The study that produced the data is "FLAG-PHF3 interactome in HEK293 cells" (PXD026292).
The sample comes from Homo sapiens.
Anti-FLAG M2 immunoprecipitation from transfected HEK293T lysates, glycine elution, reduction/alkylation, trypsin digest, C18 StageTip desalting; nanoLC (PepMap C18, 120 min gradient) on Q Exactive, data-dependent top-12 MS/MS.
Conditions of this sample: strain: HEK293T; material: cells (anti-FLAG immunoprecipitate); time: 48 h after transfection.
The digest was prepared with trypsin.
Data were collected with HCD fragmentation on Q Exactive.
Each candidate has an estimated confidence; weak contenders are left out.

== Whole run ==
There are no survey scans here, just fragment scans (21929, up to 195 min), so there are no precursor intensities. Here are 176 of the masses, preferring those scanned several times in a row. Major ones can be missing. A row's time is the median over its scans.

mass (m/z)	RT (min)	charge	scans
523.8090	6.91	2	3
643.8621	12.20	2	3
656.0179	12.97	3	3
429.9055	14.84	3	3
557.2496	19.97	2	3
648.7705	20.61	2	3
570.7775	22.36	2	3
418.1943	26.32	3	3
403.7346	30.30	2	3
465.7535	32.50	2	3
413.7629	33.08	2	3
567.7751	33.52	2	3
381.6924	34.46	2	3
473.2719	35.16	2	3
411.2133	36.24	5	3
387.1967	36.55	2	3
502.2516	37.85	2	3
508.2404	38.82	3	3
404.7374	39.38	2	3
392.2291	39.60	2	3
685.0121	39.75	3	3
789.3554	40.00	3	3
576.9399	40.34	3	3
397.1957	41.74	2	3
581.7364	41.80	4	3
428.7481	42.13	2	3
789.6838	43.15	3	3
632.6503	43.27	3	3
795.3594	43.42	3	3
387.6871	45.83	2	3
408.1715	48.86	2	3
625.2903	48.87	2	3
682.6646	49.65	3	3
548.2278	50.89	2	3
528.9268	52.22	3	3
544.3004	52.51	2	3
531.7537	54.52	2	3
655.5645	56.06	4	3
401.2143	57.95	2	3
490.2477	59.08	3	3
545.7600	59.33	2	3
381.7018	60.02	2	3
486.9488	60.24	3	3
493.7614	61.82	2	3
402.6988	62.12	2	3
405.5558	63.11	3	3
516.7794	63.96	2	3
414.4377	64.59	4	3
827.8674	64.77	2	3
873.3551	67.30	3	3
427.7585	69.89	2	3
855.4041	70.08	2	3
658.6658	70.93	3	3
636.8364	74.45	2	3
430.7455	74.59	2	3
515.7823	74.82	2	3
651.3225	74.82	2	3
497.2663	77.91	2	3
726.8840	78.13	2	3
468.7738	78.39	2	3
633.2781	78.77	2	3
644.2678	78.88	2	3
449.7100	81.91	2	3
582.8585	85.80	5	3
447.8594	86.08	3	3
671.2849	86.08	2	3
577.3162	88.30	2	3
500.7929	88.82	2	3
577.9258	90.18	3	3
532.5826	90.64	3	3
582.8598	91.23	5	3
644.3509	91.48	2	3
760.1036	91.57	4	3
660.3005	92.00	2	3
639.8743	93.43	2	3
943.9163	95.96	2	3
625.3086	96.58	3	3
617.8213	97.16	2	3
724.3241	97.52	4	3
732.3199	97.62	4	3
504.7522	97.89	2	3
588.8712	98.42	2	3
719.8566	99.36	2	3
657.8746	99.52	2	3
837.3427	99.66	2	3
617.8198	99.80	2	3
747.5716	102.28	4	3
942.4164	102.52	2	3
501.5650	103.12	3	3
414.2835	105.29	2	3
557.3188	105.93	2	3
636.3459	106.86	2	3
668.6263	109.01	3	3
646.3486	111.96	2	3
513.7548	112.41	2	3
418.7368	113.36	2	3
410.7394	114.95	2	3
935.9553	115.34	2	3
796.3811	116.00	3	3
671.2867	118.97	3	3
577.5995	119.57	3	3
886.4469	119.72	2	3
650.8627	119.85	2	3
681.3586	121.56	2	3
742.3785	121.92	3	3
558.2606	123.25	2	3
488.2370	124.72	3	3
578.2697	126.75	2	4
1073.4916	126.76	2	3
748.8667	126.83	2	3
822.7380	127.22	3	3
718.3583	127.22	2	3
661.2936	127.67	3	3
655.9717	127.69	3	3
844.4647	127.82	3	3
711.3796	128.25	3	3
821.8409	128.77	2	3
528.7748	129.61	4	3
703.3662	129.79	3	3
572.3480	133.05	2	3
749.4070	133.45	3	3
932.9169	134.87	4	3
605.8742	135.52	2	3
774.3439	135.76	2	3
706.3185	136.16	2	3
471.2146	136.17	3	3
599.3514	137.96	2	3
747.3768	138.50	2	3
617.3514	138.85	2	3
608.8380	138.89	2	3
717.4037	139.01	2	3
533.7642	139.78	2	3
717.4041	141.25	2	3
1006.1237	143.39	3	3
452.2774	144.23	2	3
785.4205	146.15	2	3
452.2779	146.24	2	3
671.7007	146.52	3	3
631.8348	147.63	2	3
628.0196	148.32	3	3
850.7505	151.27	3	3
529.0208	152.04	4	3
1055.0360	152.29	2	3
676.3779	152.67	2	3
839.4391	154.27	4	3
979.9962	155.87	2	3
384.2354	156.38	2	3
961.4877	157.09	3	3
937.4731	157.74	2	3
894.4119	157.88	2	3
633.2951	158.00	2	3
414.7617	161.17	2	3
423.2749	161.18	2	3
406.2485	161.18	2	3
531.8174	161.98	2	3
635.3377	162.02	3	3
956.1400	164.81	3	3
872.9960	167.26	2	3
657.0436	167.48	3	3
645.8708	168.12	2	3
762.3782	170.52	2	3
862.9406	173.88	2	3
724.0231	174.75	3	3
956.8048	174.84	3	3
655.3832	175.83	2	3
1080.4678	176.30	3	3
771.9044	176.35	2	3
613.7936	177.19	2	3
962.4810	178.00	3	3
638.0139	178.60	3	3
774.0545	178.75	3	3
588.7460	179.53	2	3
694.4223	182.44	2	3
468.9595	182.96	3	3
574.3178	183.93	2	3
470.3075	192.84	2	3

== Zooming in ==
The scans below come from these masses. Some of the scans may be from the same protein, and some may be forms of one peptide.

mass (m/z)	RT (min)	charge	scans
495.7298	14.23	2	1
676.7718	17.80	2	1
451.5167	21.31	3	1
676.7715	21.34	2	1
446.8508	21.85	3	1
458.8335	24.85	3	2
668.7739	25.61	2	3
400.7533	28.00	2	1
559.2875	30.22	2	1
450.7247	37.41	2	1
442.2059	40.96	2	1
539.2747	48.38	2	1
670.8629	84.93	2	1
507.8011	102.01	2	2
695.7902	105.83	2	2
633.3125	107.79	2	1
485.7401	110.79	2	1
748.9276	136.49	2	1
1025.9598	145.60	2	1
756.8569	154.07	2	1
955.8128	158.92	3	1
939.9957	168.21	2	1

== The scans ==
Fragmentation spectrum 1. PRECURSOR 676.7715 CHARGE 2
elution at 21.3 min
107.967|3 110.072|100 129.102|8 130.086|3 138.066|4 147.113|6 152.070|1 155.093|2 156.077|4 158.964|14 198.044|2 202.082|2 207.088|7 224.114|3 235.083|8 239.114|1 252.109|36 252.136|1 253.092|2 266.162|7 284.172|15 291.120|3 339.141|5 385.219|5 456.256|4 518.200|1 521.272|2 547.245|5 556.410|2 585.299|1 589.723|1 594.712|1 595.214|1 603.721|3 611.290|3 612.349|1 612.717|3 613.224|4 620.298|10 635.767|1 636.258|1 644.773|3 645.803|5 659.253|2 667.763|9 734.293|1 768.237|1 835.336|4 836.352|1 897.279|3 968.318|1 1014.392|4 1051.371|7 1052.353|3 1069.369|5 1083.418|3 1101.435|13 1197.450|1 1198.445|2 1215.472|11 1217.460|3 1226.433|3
Rank 1: unidentified

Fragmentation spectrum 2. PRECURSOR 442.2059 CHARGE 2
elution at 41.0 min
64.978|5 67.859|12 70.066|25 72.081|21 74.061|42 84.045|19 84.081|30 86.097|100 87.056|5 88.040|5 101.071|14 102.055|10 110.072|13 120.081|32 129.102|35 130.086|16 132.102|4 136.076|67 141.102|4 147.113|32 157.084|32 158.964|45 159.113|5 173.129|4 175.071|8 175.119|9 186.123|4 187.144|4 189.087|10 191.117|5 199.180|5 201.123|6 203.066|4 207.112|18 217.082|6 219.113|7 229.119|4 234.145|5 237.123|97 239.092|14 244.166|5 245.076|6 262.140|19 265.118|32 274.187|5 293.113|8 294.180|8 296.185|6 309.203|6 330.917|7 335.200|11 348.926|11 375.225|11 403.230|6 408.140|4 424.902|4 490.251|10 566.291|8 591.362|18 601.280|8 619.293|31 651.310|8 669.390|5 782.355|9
Rank 1: TYEDIDK
Confidence in the match: 0.99
Next best: -
Identified fragments: 147.113 -> y1, 262.140 -> y2, 375.225 -> y3, 490.251 -> y4, 619.293 -> y5, 782.355 -> y6, 265.118 -> b2, 129.102 -> y1-H2O, 130.086 -> y1-NH3, 601.280 -> y5-H2O, 74.061 -> a1, 237.123 -> a2, 201.123 -> int(DI-CO), 217.082 -> int(ED-CO), 229.119 -> int(DI), 245.076 -> int(ED), 293.113 -> int(YE), 408.140 -> int(YED), 84.045 -> E-H2O immonium, 84.081 -> K-NH3 immonium, 86.097 -> L/I immonium, 88.040 -> D immonium, 102.055 -> E immonium, 136.076 -> Y immonium

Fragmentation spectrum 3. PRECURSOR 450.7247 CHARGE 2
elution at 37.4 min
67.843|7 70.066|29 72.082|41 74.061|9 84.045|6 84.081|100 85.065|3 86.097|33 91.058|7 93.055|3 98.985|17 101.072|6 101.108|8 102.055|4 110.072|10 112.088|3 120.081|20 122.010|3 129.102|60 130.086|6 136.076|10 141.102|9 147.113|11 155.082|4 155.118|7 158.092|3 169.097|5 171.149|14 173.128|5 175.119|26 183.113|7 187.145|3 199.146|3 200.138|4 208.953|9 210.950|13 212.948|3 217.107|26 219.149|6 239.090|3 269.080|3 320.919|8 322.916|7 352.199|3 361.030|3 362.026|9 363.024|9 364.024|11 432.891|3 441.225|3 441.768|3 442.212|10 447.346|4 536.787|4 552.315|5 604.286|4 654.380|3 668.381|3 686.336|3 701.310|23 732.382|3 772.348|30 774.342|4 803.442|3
Rank 1: KAC(mmts)TYIR
Confidence in the match: 0.95
Next best: -
Identified fragments: 175.119 -> y1, 552.315 -> y4, 701.310 -> y5, 772.348 -> y6, 200.138 -> b2, 158.092 -> y1-NH3, 183.113 -> b2-NH3, 101.108 -> a1, 442.212 -> precursor-NH3(2+), 74.061 -> T immonium, 84.081 -> K-NH3 immonium, 86.097 -> L/I immonium, 112.088 -> R-NH3 immonium, 136.076 -> Y immonium

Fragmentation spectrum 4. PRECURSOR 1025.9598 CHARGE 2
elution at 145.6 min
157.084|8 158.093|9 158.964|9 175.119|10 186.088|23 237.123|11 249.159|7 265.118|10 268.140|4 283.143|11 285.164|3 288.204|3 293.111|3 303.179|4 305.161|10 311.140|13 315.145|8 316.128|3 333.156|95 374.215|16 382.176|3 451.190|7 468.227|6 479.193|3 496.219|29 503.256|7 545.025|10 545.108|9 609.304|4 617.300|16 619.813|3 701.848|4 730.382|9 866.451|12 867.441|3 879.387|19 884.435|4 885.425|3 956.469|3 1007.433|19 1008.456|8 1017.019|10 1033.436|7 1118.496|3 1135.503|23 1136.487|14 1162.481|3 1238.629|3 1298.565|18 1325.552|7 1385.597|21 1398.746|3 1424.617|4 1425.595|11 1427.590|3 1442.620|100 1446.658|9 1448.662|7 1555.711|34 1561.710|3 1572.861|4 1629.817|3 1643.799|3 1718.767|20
Rank 1: NAFYIGSYQQC(mmts)INEAQR
Confidence in the match: 0.99
Next best: -
Identified fragments: 175.119 -> y1, 303.179 -> y2, 374.215 -> y3, 503.256 -> y4, 617.300 -> y5, 730.382 -> y6, 879.387 -> y7, 1007.433 -> y8, 1135.503 -> y9, 1298.565 -> y10, 1385.597 -> y11, 1442.620 -> y12, 1555.711 -> y13, 1718.767 -> y14, 186.088 -> b2, 333.156 -> b3, 496.219 -> b4, 609.304 -> b5, 1424.617 -> y12-H2O, 1425.595 -> y12-NH3, 315.145 -> b3-H2O, 316.128 -> b3-NH3, 479.193 -> b4-NH3, 158.093 -> a2, 305.161 -> a3, 468.227 -> a4, 283.143 -> int(FY-CO), 311.140 -> int(FY), 382.176 -> int(AFY)

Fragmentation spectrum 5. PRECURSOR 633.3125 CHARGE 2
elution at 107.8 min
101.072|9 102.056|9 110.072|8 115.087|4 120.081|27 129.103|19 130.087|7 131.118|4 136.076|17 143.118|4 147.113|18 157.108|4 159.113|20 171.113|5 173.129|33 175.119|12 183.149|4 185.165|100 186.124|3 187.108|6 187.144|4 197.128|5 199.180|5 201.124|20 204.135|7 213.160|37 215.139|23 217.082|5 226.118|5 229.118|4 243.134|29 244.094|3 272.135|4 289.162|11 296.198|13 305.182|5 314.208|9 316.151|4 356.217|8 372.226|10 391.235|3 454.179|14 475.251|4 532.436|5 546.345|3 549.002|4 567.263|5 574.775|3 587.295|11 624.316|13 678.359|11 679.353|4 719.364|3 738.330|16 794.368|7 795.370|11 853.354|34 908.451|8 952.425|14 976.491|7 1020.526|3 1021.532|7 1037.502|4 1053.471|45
Rank 1: VITVDGNIC(mmts)TGK
Confidence in the match: 0.99
Next best: -
Identified fragments: 147.113 -> y1, 204.135 -> y2, 305.182 -> y3, 454.179 -> y4, 567.263 -> y5, 738.330 -> y7, 853.354 -> y8, 952.425 -> y9, 1053.471 -> y10, 213.160 -> b2, 314.208 -> b3, 129.103 -> y1-H2O, 130.087 -> y1-NH3, 186.124 -> y2-H2O, 187.108 -> y2-NH3, 574.775 -> y11-H2O(2+), 296.198 -> b3-H2O, 185.165 -> a2, 624.316 -> precursor-H2O(2+), 173.129 -> int(TV-CO), 187.144 -> int(IT-CO), 197.128 -> int(IT-H2O), 201.124 -> int(TV), 215.139 -> int(IT), 316.151 -> int(TVD)

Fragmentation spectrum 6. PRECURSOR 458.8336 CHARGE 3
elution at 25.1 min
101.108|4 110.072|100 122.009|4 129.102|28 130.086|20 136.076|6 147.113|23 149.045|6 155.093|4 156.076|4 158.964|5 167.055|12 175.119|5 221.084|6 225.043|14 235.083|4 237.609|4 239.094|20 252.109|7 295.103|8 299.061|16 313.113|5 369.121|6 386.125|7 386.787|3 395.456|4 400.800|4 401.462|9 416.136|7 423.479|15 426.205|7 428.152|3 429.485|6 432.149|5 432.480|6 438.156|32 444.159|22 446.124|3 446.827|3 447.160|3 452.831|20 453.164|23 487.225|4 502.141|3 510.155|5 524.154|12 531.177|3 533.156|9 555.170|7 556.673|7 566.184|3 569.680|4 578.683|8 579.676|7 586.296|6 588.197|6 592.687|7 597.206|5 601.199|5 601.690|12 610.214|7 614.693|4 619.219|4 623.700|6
Rank 1: no peptide assigned

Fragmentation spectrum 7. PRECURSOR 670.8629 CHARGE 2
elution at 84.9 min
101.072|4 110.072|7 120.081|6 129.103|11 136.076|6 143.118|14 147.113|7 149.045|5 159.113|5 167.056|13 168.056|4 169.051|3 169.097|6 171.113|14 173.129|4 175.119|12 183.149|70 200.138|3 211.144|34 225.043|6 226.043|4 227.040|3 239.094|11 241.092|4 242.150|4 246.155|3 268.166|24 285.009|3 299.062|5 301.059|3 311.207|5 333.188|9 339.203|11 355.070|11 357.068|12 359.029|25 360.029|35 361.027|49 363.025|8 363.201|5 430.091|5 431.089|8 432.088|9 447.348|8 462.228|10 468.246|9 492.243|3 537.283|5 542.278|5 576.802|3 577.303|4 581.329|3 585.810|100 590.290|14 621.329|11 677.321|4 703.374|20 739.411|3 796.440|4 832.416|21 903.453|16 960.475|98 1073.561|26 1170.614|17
Rank 1: none found

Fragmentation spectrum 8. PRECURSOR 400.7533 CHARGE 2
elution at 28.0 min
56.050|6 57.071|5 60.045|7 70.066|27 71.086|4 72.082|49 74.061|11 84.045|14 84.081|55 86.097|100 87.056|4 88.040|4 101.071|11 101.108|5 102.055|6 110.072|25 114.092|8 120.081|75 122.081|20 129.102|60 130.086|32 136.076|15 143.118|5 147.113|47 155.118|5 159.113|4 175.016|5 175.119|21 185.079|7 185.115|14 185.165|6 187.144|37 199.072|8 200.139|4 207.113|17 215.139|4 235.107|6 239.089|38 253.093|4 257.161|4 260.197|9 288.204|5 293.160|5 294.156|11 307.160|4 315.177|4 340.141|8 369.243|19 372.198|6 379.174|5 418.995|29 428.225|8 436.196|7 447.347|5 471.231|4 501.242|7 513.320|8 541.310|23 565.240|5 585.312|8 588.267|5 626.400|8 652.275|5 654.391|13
Rank 1: unknown

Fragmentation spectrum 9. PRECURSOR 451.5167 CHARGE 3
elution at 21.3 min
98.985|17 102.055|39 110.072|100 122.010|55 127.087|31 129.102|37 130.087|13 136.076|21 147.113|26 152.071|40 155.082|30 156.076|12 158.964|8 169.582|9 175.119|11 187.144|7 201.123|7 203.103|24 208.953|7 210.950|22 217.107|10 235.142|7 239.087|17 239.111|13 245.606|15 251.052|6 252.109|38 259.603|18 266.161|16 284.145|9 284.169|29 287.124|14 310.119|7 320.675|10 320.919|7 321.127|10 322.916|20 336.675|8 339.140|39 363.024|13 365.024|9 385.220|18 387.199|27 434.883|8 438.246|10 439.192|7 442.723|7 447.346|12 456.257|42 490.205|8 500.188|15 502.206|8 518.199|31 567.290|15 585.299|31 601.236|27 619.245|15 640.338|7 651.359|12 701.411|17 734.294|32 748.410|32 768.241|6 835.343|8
Rank 1: no reliable match

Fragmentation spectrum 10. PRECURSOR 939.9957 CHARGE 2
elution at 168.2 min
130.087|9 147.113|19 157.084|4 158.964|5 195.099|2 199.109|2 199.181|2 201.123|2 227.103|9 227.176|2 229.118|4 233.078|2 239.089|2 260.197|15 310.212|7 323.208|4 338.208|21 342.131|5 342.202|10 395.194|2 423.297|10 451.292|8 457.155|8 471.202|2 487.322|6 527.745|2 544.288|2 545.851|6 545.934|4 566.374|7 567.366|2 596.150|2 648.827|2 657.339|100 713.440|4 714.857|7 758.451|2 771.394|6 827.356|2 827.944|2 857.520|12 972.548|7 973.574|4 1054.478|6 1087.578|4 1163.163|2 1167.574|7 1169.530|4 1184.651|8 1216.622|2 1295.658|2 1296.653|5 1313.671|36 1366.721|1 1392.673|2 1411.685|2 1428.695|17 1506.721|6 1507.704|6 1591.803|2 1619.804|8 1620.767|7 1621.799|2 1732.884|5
Rank 1: (pyro)-QLLIDPEDDVRDNILK
Confidence in the match: 0.99
Next best: -
Identified fragments: 147.113 -> y1, 260.197 -> y2, 487.322 -> y4, 758.451 -> y6, 857.520 -> y7, 972.548 -> y8, 1087.578 -> y9, 544.288 -> y9(2+), 1216.622 -> y10, 1313.671 -> y11, 657.339 -> y11(2+), 1428.695 -> y12, 714.857 -> y12(2+), 771.394 -> y13(2+), 827.944 -> y14(2+), 338.208 -> b3, 451.292 -> b4, 1392.673 -> b12, 1506.721 -> b13, 1619.804 -> b14, 1732.884 -> b15, 130.087 -> y1-NH3, 1295.658 -> y11-H2O, 1296.653 -> y11-NH3, 648.827 -> y11-NH3(2+), 1411.685 -> y12-NH3, 310.212 -> a3, 423.297 -> a4, 1591.803 -> a14, 199.109 -> int(PE-CO), 199.181 -> int(LL-CO), 201.123 -> int(ID-CO), 227.103 -> int(PE), 227.176 -> int(LL), 229.118 -> int(ID), 342.131 -> int(DPE), 342.202 -> int(LID), 457.155 -> int(DPED)

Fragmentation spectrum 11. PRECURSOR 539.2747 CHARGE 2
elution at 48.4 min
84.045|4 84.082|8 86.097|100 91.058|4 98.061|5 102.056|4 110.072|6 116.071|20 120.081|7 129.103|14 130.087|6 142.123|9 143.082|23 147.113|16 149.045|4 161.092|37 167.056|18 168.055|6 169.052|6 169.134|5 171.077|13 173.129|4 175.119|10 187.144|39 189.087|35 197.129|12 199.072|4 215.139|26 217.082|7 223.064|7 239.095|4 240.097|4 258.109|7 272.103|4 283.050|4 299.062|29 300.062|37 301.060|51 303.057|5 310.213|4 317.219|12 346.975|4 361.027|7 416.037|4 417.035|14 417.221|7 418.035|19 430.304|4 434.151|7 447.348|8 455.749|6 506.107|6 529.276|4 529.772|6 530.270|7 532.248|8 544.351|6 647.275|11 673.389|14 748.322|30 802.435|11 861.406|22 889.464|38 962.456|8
Rank 1: STSEENIGIK
Confidence in the match: 0.99
Next best: -
Identified fragments: 147.113 -> y1, 317.219 -> y3, 430.304 -> y4, 544.351 -> y5, 673.389 -> y6, 802.435 -> y7, 889.464 -> y8, 189.087 -> b2, 129.103 -> y1-H2O, 130.087 -> y1-NH3, 171.077 -> b2-H2O, 258.109 -> b3-H2O, 161.092 -> a2, 530.270 -> precursor-H2O(2+), 84.045 -> E-H2O immonium, 84.082 -> K-NH3 immonium, 86.097 -> L/I immonium, 102.056 -> E immonium

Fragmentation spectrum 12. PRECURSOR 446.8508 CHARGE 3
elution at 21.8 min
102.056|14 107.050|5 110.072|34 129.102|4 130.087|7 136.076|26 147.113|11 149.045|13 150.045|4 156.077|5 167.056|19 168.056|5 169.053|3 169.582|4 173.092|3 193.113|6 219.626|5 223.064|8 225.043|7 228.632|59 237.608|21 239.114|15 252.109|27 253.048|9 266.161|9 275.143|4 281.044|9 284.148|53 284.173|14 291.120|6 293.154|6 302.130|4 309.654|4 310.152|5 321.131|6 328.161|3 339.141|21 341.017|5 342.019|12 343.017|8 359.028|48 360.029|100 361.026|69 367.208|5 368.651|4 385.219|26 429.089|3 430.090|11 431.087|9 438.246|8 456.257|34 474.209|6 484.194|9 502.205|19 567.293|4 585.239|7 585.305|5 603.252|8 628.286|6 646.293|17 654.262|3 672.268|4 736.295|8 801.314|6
Rank 1: HNSYTC(triox)EATHK
Confidence in the match: 0.90
Next best: -
Identified fragments: 147.113 -> y1, 284.173 -> y2, 385.219 -> y3, 193.113 -> y3(2+), 456.257 -> y4, 228.632 -> y4(2+), 585.305 -> y5, 293.154 -> y5(2+), 736.295 -> y6, 368.651 -> y6(2+), 252.109 -> b2, 339.141 -> b3, 502.205 -> b4, 603.252 -> b5, 302.130 -> b5(2+), 129.102 -> y1-H2O, 130.087 -> y1-NH3, 266.161 -> y2-H2O, 367.208 -> y3-H2O, 438.246 -> y4-H2O, 219.626 -> y4-H2O(2+), 567.293 -> y5-H2O, 284.148 -> y5-H2O(2+), 321.131 -> b3-H2O, 484.194 -> b4-H2O, 585.239 -> b5-H2O, 474.209 -> a4, 173.092 -> int(AT), 239.114 -> int(TH), 253.048 -> int(TC(triox)), 281.044 -> int(C(triox)E), 310.152 -> int(ATH), 102.056 -> E immonium, 110.072 -> H immonium, 136.076 -> Y immonium

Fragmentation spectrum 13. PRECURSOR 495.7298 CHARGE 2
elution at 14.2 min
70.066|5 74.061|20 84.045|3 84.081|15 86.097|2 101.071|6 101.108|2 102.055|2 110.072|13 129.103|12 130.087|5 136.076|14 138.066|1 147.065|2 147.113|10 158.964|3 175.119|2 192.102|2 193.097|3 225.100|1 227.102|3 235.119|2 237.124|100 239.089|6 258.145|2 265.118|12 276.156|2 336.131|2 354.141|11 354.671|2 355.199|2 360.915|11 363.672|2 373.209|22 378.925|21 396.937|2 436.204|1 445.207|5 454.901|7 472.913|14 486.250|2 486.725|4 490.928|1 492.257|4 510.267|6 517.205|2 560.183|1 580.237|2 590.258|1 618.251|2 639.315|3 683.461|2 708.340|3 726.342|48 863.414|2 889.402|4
Rank 1: no reliable match

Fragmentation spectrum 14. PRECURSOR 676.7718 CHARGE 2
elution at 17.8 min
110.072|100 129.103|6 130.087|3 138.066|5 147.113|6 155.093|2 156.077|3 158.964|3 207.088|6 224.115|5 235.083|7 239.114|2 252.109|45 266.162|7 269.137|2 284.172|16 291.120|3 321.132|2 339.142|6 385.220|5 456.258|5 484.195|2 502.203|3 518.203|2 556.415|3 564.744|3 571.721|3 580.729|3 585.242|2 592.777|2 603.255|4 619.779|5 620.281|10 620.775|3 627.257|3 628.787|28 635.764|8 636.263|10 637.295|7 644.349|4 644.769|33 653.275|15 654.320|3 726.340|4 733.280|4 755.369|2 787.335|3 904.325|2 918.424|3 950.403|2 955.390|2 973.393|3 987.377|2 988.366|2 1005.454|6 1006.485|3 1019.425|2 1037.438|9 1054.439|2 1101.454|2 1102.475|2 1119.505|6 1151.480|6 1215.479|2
Rank 1: no confident match

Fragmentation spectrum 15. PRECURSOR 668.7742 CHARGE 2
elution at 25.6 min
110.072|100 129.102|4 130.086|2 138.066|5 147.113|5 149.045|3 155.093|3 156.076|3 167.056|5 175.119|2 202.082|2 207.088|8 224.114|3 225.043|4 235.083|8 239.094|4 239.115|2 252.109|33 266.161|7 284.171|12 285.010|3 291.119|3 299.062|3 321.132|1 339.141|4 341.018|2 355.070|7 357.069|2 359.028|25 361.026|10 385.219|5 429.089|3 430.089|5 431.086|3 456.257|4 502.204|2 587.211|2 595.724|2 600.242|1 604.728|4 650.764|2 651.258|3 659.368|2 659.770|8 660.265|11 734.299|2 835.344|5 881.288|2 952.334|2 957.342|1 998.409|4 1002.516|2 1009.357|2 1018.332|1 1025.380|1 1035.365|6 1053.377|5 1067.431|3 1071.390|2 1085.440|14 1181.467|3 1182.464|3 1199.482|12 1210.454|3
Against scan 12, this peptide measures about 2.00 Da lighter. Recurring here: that scan's b2, b3, b4, y1, y2, y3 and y4. Shifted by that mass: scan 12's y6 to 734.299.
Rank 1: HNSYTC(mmts)EATHK
Confidence in the match: 0.99
Next best: -
Identified fragments: 147.113 -> y1, 284.171 -> y2, 385.219 -> y3, 456.257 -> y4, 734.299 -> y6, 835.344 -> y7, 998.409 -> y8, 1085.440 -> y9, 1199.482 -> y10, 600.242 -> y10(2+), 252.109 -> b2, 339.141 -> b3, 502.204 -> b4, 881.288 -> b7, 952.334 -> b8, 1053.377 -> b9, 595.724 -> b10(2+), 129.102 -> y1-H2O, 130.086 -> y1-NH3, 266.161 -> y2-H2O, 1067.431 -> y9-H2O, 1181.467 -> y10-H2O, 1182.464 -> y10-NH3, 235.083 -> b2-NH3, 321.132 -> b3-H2O, 1035.365 -> b9-H2O, 587.211 -> b10-NH3(2+), 224.114 -> a2, 1025.380 -> a9, 659.770 -> precursor-H2O(2+), 660.265 -> precursor-NH3(2+), 202.082 -> int(NS), 239.115 -> int(TH), 110.072 -> H immonium

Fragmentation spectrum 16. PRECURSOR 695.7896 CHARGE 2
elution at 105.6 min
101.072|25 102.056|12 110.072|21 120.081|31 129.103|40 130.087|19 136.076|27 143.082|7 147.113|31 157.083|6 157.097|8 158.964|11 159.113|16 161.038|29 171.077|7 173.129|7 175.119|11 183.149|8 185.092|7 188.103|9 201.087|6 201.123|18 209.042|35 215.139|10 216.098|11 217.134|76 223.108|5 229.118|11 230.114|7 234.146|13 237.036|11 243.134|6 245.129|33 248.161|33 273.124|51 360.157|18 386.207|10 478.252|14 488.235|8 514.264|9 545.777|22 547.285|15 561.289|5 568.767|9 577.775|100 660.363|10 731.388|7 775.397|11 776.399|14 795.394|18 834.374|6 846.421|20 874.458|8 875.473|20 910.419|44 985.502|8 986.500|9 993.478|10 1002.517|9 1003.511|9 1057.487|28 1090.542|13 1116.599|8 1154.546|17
Rank 1: SC(mmts)PFDGM(ox)ITETK
Confidence in the match: 0.99
Next best: -
Identified fragments: 147.113 -> y1, 248.161 -> y2, 478.252 -> y4, 795.394 -> y7, 910.419 -> y8, 1057.487 -> y9, 1154.546 -> y10, 577.775 -> y10(2+), 237.036 -> b2, 129.103 -> y1-H2O, 130.087 -> y1-NH3, 846.421 -> y8-CH4SO, 1090.542 -> y10-CH4SO, 545.777 -> y10-CH4SO(2+), 568.767 -> y10-H2O(2+), 209.042 -> a2, 360.157 -> int(PFD), 102.056 -> E immonium, 120.081 -> F immonium

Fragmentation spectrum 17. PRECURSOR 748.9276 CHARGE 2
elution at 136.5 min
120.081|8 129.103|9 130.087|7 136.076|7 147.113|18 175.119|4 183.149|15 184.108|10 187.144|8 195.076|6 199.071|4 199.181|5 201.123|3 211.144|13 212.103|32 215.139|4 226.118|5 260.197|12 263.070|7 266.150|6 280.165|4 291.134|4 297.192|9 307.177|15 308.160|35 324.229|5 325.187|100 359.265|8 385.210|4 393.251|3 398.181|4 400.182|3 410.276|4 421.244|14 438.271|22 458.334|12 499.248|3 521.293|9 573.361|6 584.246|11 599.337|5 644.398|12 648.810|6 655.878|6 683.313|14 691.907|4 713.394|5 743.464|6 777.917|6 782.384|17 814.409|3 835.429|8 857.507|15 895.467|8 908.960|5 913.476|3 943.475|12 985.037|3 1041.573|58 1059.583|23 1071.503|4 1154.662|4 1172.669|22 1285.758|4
Rank 1: NPILW(ox)NVADVVIK
Confidence in the match: 0.90
Next best: -
Identified fragments: 147.113 -> y1, 260.197 -> y2, 359.265 -> y3, 458.334 -> y4, 573.361 -> y5, 644.398 -> y6, 743.464 -> y7, 857.507 -> y8, 1059.583 -> y9, 1172.669 -> y10, 1285.758 -> y11, 691.907 -> y12(2+), 212.103 -> b2, 325.187 -> b3, 438.271 -> b4, 129.103 -> y1-H2O, 130.087 -> y1-NH3, 1041.573 -> y9-H2O, 521.293 -> y9-H2O(2+), 1154.662 -> y10-H2O, 195.076 -> b2-NH3, 307.177 -> b3-H2O, 308.160 -> b3-NH3, 421.244 -> b4-NH3, 184.108 -> a2, 297.192 -> a3, 410.276 -> a4, 183.149 -> int(PI-CO), 211.144 -> int(PI), 324.229 -> int(PIL), 385.210 -> int(VADV), 400.182 -> int(NVAD)

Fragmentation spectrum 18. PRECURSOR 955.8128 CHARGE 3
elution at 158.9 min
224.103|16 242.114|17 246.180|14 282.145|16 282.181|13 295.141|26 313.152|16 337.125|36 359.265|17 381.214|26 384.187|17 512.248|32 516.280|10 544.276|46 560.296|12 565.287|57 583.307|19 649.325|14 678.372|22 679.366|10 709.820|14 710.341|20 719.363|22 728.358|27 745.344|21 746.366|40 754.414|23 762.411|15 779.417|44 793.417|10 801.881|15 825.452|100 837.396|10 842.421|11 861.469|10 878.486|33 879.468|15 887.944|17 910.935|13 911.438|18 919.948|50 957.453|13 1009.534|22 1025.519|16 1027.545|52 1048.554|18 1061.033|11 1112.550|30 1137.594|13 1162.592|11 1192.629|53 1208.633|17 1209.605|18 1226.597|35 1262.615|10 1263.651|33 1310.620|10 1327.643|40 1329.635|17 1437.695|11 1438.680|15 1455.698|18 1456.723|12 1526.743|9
Rank 1: TTPPSVYPLAPGSAAQTNSM(ox)VTLGC(mmts)LVK
Confidence in the match: 0.99
Next best: -
Identified fragments: 246.180 -> y2, 359.265 -> y3, 565.287 -> y5, 678.372 -> y6, 779.417 -> y7, 878.486 -> y8, 1025.519 -> y9, 1112.550 -> y10, 1226.597 -> y11, 1327.643 -> y12, 1455.698 -> y13, 728.358 -> y13(2+), 1526.743 -> y14, 919.948 -> y18(2+), 583.307 -> b6, 746.366 -> b7, 1027.545 -> b10, 861.469 -> y8-NH3, 1048.554 -> y10-CH4SO, 1162.592 -> y11-CH4SO, 1263.651 -> y12-CH4SO, 1310.620 -> y12-NH3, 1437.695 -> y13-H2O, 1438.680 -> y13-NH3, 887.944 -> y18-CH4SO(2+), 910.935 -> y18-H2O(2+), 911.438 -> y18-NH3(2+), 282.145 -> b3-H2O, 1009.534 -> b10-H2O, 224.103 -> int(PGS-H2O), 242.114 -> int(PGS), 282.181 -> int(PLA), 313.152 -> int(APGS), 381.214 -> int(PPSV), 384.187 -> int(PGSAA), 512.248 -> int(PGSAAQ), 544.276 -> int(PPSVY)

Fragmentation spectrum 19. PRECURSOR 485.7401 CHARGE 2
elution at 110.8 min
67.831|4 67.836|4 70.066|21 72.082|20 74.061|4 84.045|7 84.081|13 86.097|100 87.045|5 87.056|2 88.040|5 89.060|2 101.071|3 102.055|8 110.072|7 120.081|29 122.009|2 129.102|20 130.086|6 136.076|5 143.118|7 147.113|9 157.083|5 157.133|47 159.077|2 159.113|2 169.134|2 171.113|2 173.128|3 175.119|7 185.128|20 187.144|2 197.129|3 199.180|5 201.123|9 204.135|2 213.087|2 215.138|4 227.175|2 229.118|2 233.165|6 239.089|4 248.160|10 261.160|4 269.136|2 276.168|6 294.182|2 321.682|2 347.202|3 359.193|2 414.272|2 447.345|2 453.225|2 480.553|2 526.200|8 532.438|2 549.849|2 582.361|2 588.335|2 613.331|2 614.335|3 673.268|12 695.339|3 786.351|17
Rank 1: AIIFC(mmts)ETK
Confidence in the match: 0.99
Next best: -
Identified fragments: 147.113 -> y1, 248.160 -> y2, 526.200 -> y4, 673.268 -> y5, 786.351 -> y6, 185.128 -> b2, 129.102 -> y1-H2O, 130.086 -> y1-NH3, 359.193 -> y3-H2O, 157.133 -> a2, 199.180 -> int(II-CO), 227.175 -> int(II), 233.165 -> int(IF-CO), 261.160 -> int(IF), 74.061 -> T immonium, 84.045 -> E-H2O immonium, 84.081 -> K-NH3 immonium, 86.097 -> L/I immonium, 102.055 -> E immonium, 120.081 -> F immonium

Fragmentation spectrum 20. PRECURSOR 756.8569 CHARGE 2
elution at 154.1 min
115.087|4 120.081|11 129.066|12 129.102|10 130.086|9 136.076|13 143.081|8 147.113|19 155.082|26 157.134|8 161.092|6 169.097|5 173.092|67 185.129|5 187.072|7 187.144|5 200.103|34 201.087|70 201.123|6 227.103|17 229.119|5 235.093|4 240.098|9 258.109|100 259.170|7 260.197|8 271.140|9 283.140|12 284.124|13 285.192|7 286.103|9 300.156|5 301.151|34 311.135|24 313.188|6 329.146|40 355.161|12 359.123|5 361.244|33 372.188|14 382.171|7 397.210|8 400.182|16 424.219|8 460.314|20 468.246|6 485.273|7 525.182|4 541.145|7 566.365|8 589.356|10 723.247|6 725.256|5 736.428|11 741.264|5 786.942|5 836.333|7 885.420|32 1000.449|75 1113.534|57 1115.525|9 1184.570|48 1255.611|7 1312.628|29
Rank 1: AEGAALDC(mmts)FEVTLK
Confidence in the match: 0.99
Next best: -
Identified fragments: 147.113 -> y1, 260.197 -> y2, 361.244 -> y3, 460.314 -> y4, 589.356 -> y5, 736.428 -> y6, 885.420 -> y7, 1000.449 -> y8, 1113.534 -> y9, 1184.570 -> y10, 1255.611 -> y11, 1312.628 -> y12, 201.087 -> b2, 258.109 -> b3, 329.146 -> b4, 400.182 -> b5, 129.102 -> y1-H2O, 130.086 -> y1-NH3, 240.098 -> b3-H2O, 311.135 -> b4-H2O, 382.171 -> b5-H2O, 173.092 -> a2, 301.151 -> a4, 372.188 -> a5, 115.087 -> int(AA-CO), 129.066 -> int(GA), 143.081 -> int(AA), 157.134 -> int(AL-CO), 185.129 -> int(AL), 187.072 -> int(EG), 200.103 -> int(GAA), 201.123 -> int(VT), 229.119 -> int(LD), 300.156 -> int(ALD), 313.188 -> int(GAAL), 525.182 -> int(LDC(mmts)F), 541.145 -> int(DC(mmts)FE), 120.081 -> F immonium

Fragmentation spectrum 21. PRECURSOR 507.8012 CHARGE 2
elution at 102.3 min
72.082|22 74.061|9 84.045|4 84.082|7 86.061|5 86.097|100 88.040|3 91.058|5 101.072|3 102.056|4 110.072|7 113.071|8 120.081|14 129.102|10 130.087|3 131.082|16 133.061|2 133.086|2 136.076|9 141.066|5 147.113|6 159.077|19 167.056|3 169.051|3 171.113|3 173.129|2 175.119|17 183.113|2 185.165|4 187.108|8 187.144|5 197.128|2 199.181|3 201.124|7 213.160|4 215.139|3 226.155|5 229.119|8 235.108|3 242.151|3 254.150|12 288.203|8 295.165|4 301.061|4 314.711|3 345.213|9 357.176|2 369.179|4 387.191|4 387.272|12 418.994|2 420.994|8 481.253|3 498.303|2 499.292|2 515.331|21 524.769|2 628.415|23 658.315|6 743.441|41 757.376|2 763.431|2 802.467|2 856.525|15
Rank 1: GTLDLQVIR
Confidence in the match: 0.99
Next best: -
Identified fragments: 175.119 -> y1, 288.203 -> y2, 387.272 -> y3, 515.331 -> y4, 628.415 -> y5, 314.711 -> y5(2+), 743.441 -> y6, 856.525 -> y7, 159.077 -> b2, 387.191 -> b4, 498.303 -> y4-NH3, 141.066 -> b2-H2O, 254.150 -> b3-H2O, 369.179 -> b4-H2O, 131.082 -> a2, 499.292 -> precursor-NH3(2+), 185.165 -> int(VI-CO), 187.144 -> int(TL-CO), 197.128 -> int(TL-H2O), 201.124 -> int(LD-CO), 213.160 -> int(VI), 215.139 -> int(TL), 229.119 -> int(LD), 242.151 -> int(LQ), 357.176 -> int(DLQ), 72.082 -> V immonium, 74.061 -> T immonium, 84.045 -> Q-NH3 immonium, 86.097 -> L/I immonium, 88.040 -> D immonium, 101.072 -> Q immonium

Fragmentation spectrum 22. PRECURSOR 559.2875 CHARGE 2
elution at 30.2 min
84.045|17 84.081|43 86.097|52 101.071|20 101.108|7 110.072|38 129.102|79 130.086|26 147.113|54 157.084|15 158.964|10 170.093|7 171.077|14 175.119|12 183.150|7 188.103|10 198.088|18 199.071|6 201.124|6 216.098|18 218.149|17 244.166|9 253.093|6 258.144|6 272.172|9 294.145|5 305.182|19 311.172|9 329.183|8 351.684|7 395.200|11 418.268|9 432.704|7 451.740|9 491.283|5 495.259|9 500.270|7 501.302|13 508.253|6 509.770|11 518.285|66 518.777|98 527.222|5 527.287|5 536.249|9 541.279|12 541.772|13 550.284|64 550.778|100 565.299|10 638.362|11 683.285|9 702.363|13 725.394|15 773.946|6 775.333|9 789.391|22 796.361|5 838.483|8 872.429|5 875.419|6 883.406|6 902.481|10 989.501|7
Rank 1: QSLSHM(ox)LSAK
Confidence in the match: 0.99
Next best: -
Identified fragments: 147.113 -> y1, 218.149 -> y2, 305.182 -> y3, 418.268 -> y4, 565.299 -> y5, 702.363 -> y6, 351.684 -> y6(2+), 789.391 -> y7, 395.200 -> y7(2+), 902.481 -> y8, 451.740 -> y8(2+), 989.501 -> y9, 495.259 -> y9(2+), 216.098 -> b2, 329.183 -> b3, 129.102 -> y1-H2O, 130.086 -> y1-NH3, 201.124 -> y2-NH3, 501.302 -> y5-CH4SO, 638.362 -> y6-CH4SO, 725.394 -> y7-CH4SO, 838.483 -> y8-CH4SO, 198.088 -> b2-H2O, 199.071 -> b2-NH3, 311.172 -> b3-H2O, 536.249 -> b5-NH3, 683.285 -> b6-NH3, 796.361 -> b7-NH3, 883.406 -> b8-NH3, 101.071 -> a1, 188.103 -> a2, 527.287 -> precursor-CH4SO(2+), 550.284 -> precursor-H2O(2+), 550.778 -> precursor-NH3(2+), 84.045 -> Q-NH3 immonium, 84.081 -> K-NH3 immonium, 86.097 -> L/I immonium, 101.108 -> K immonium, 110.072 -> H immonium

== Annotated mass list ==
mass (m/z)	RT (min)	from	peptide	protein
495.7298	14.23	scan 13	no label	-
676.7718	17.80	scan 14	no label	-
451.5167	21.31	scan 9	no label	-
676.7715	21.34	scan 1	no label	-
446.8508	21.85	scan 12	HNSYTC(triox)EATHK	-
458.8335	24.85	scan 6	no label	-
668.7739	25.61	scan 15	HNSYTC(mmts)EATHK	-
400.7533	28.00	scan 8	no label	-
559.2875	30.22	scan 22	QSLSHM(ox)LSAK	COPB1
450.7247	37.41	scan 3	KAC(mmts)TYIR	RPN2
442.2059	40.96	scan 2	TYEDIDK	MRPS22
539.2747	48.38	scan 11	STSEENIGIK	GLMN
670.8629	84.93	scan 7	no label	-
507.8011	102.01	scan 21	GTLDLQVIR	SPINDOC
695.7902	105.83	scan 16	SC(mmts)PFDGM(ox)ITETK	CCT8
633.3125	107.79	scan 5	VITVDGNIC(mmts)TGK	NDUFA10
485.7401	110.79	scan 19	AIIFC(mmts)ETK	DDX50
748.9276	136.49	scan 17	NPILW(ox)NVADVVIK	RPN2
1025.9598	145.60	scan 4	NAFYIGSYQQC(mmts)INEAQR	COPE
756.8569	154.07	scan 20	AEGAALDC(mmts)FEVTLK	SPINDOC
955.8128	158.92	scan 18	TTPPSVYPLAPGSAAQTNSM(ox)VTLGC(mmts)LVK	-
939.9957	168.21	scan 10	(pyro)-QLLIDPEDDVRDNILK	CDH2 (or a close relative)

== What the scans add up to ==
- Scans 3 and 17: 2 peptides of Dolichyl-diphosphooligosaccharide--protein glycosyltransferase subunit 2 (RPN2, P04844). These scans cover residues 70-76 and 492-504 of its 631 residues.
- Scans 20 and 21: 2 peptides of Spindlin interactor and repressor of chromatin-binding protein (SPINDOC, Q9BUA3). These scans cover residues 5-18 and 319-327 of its 381 residues.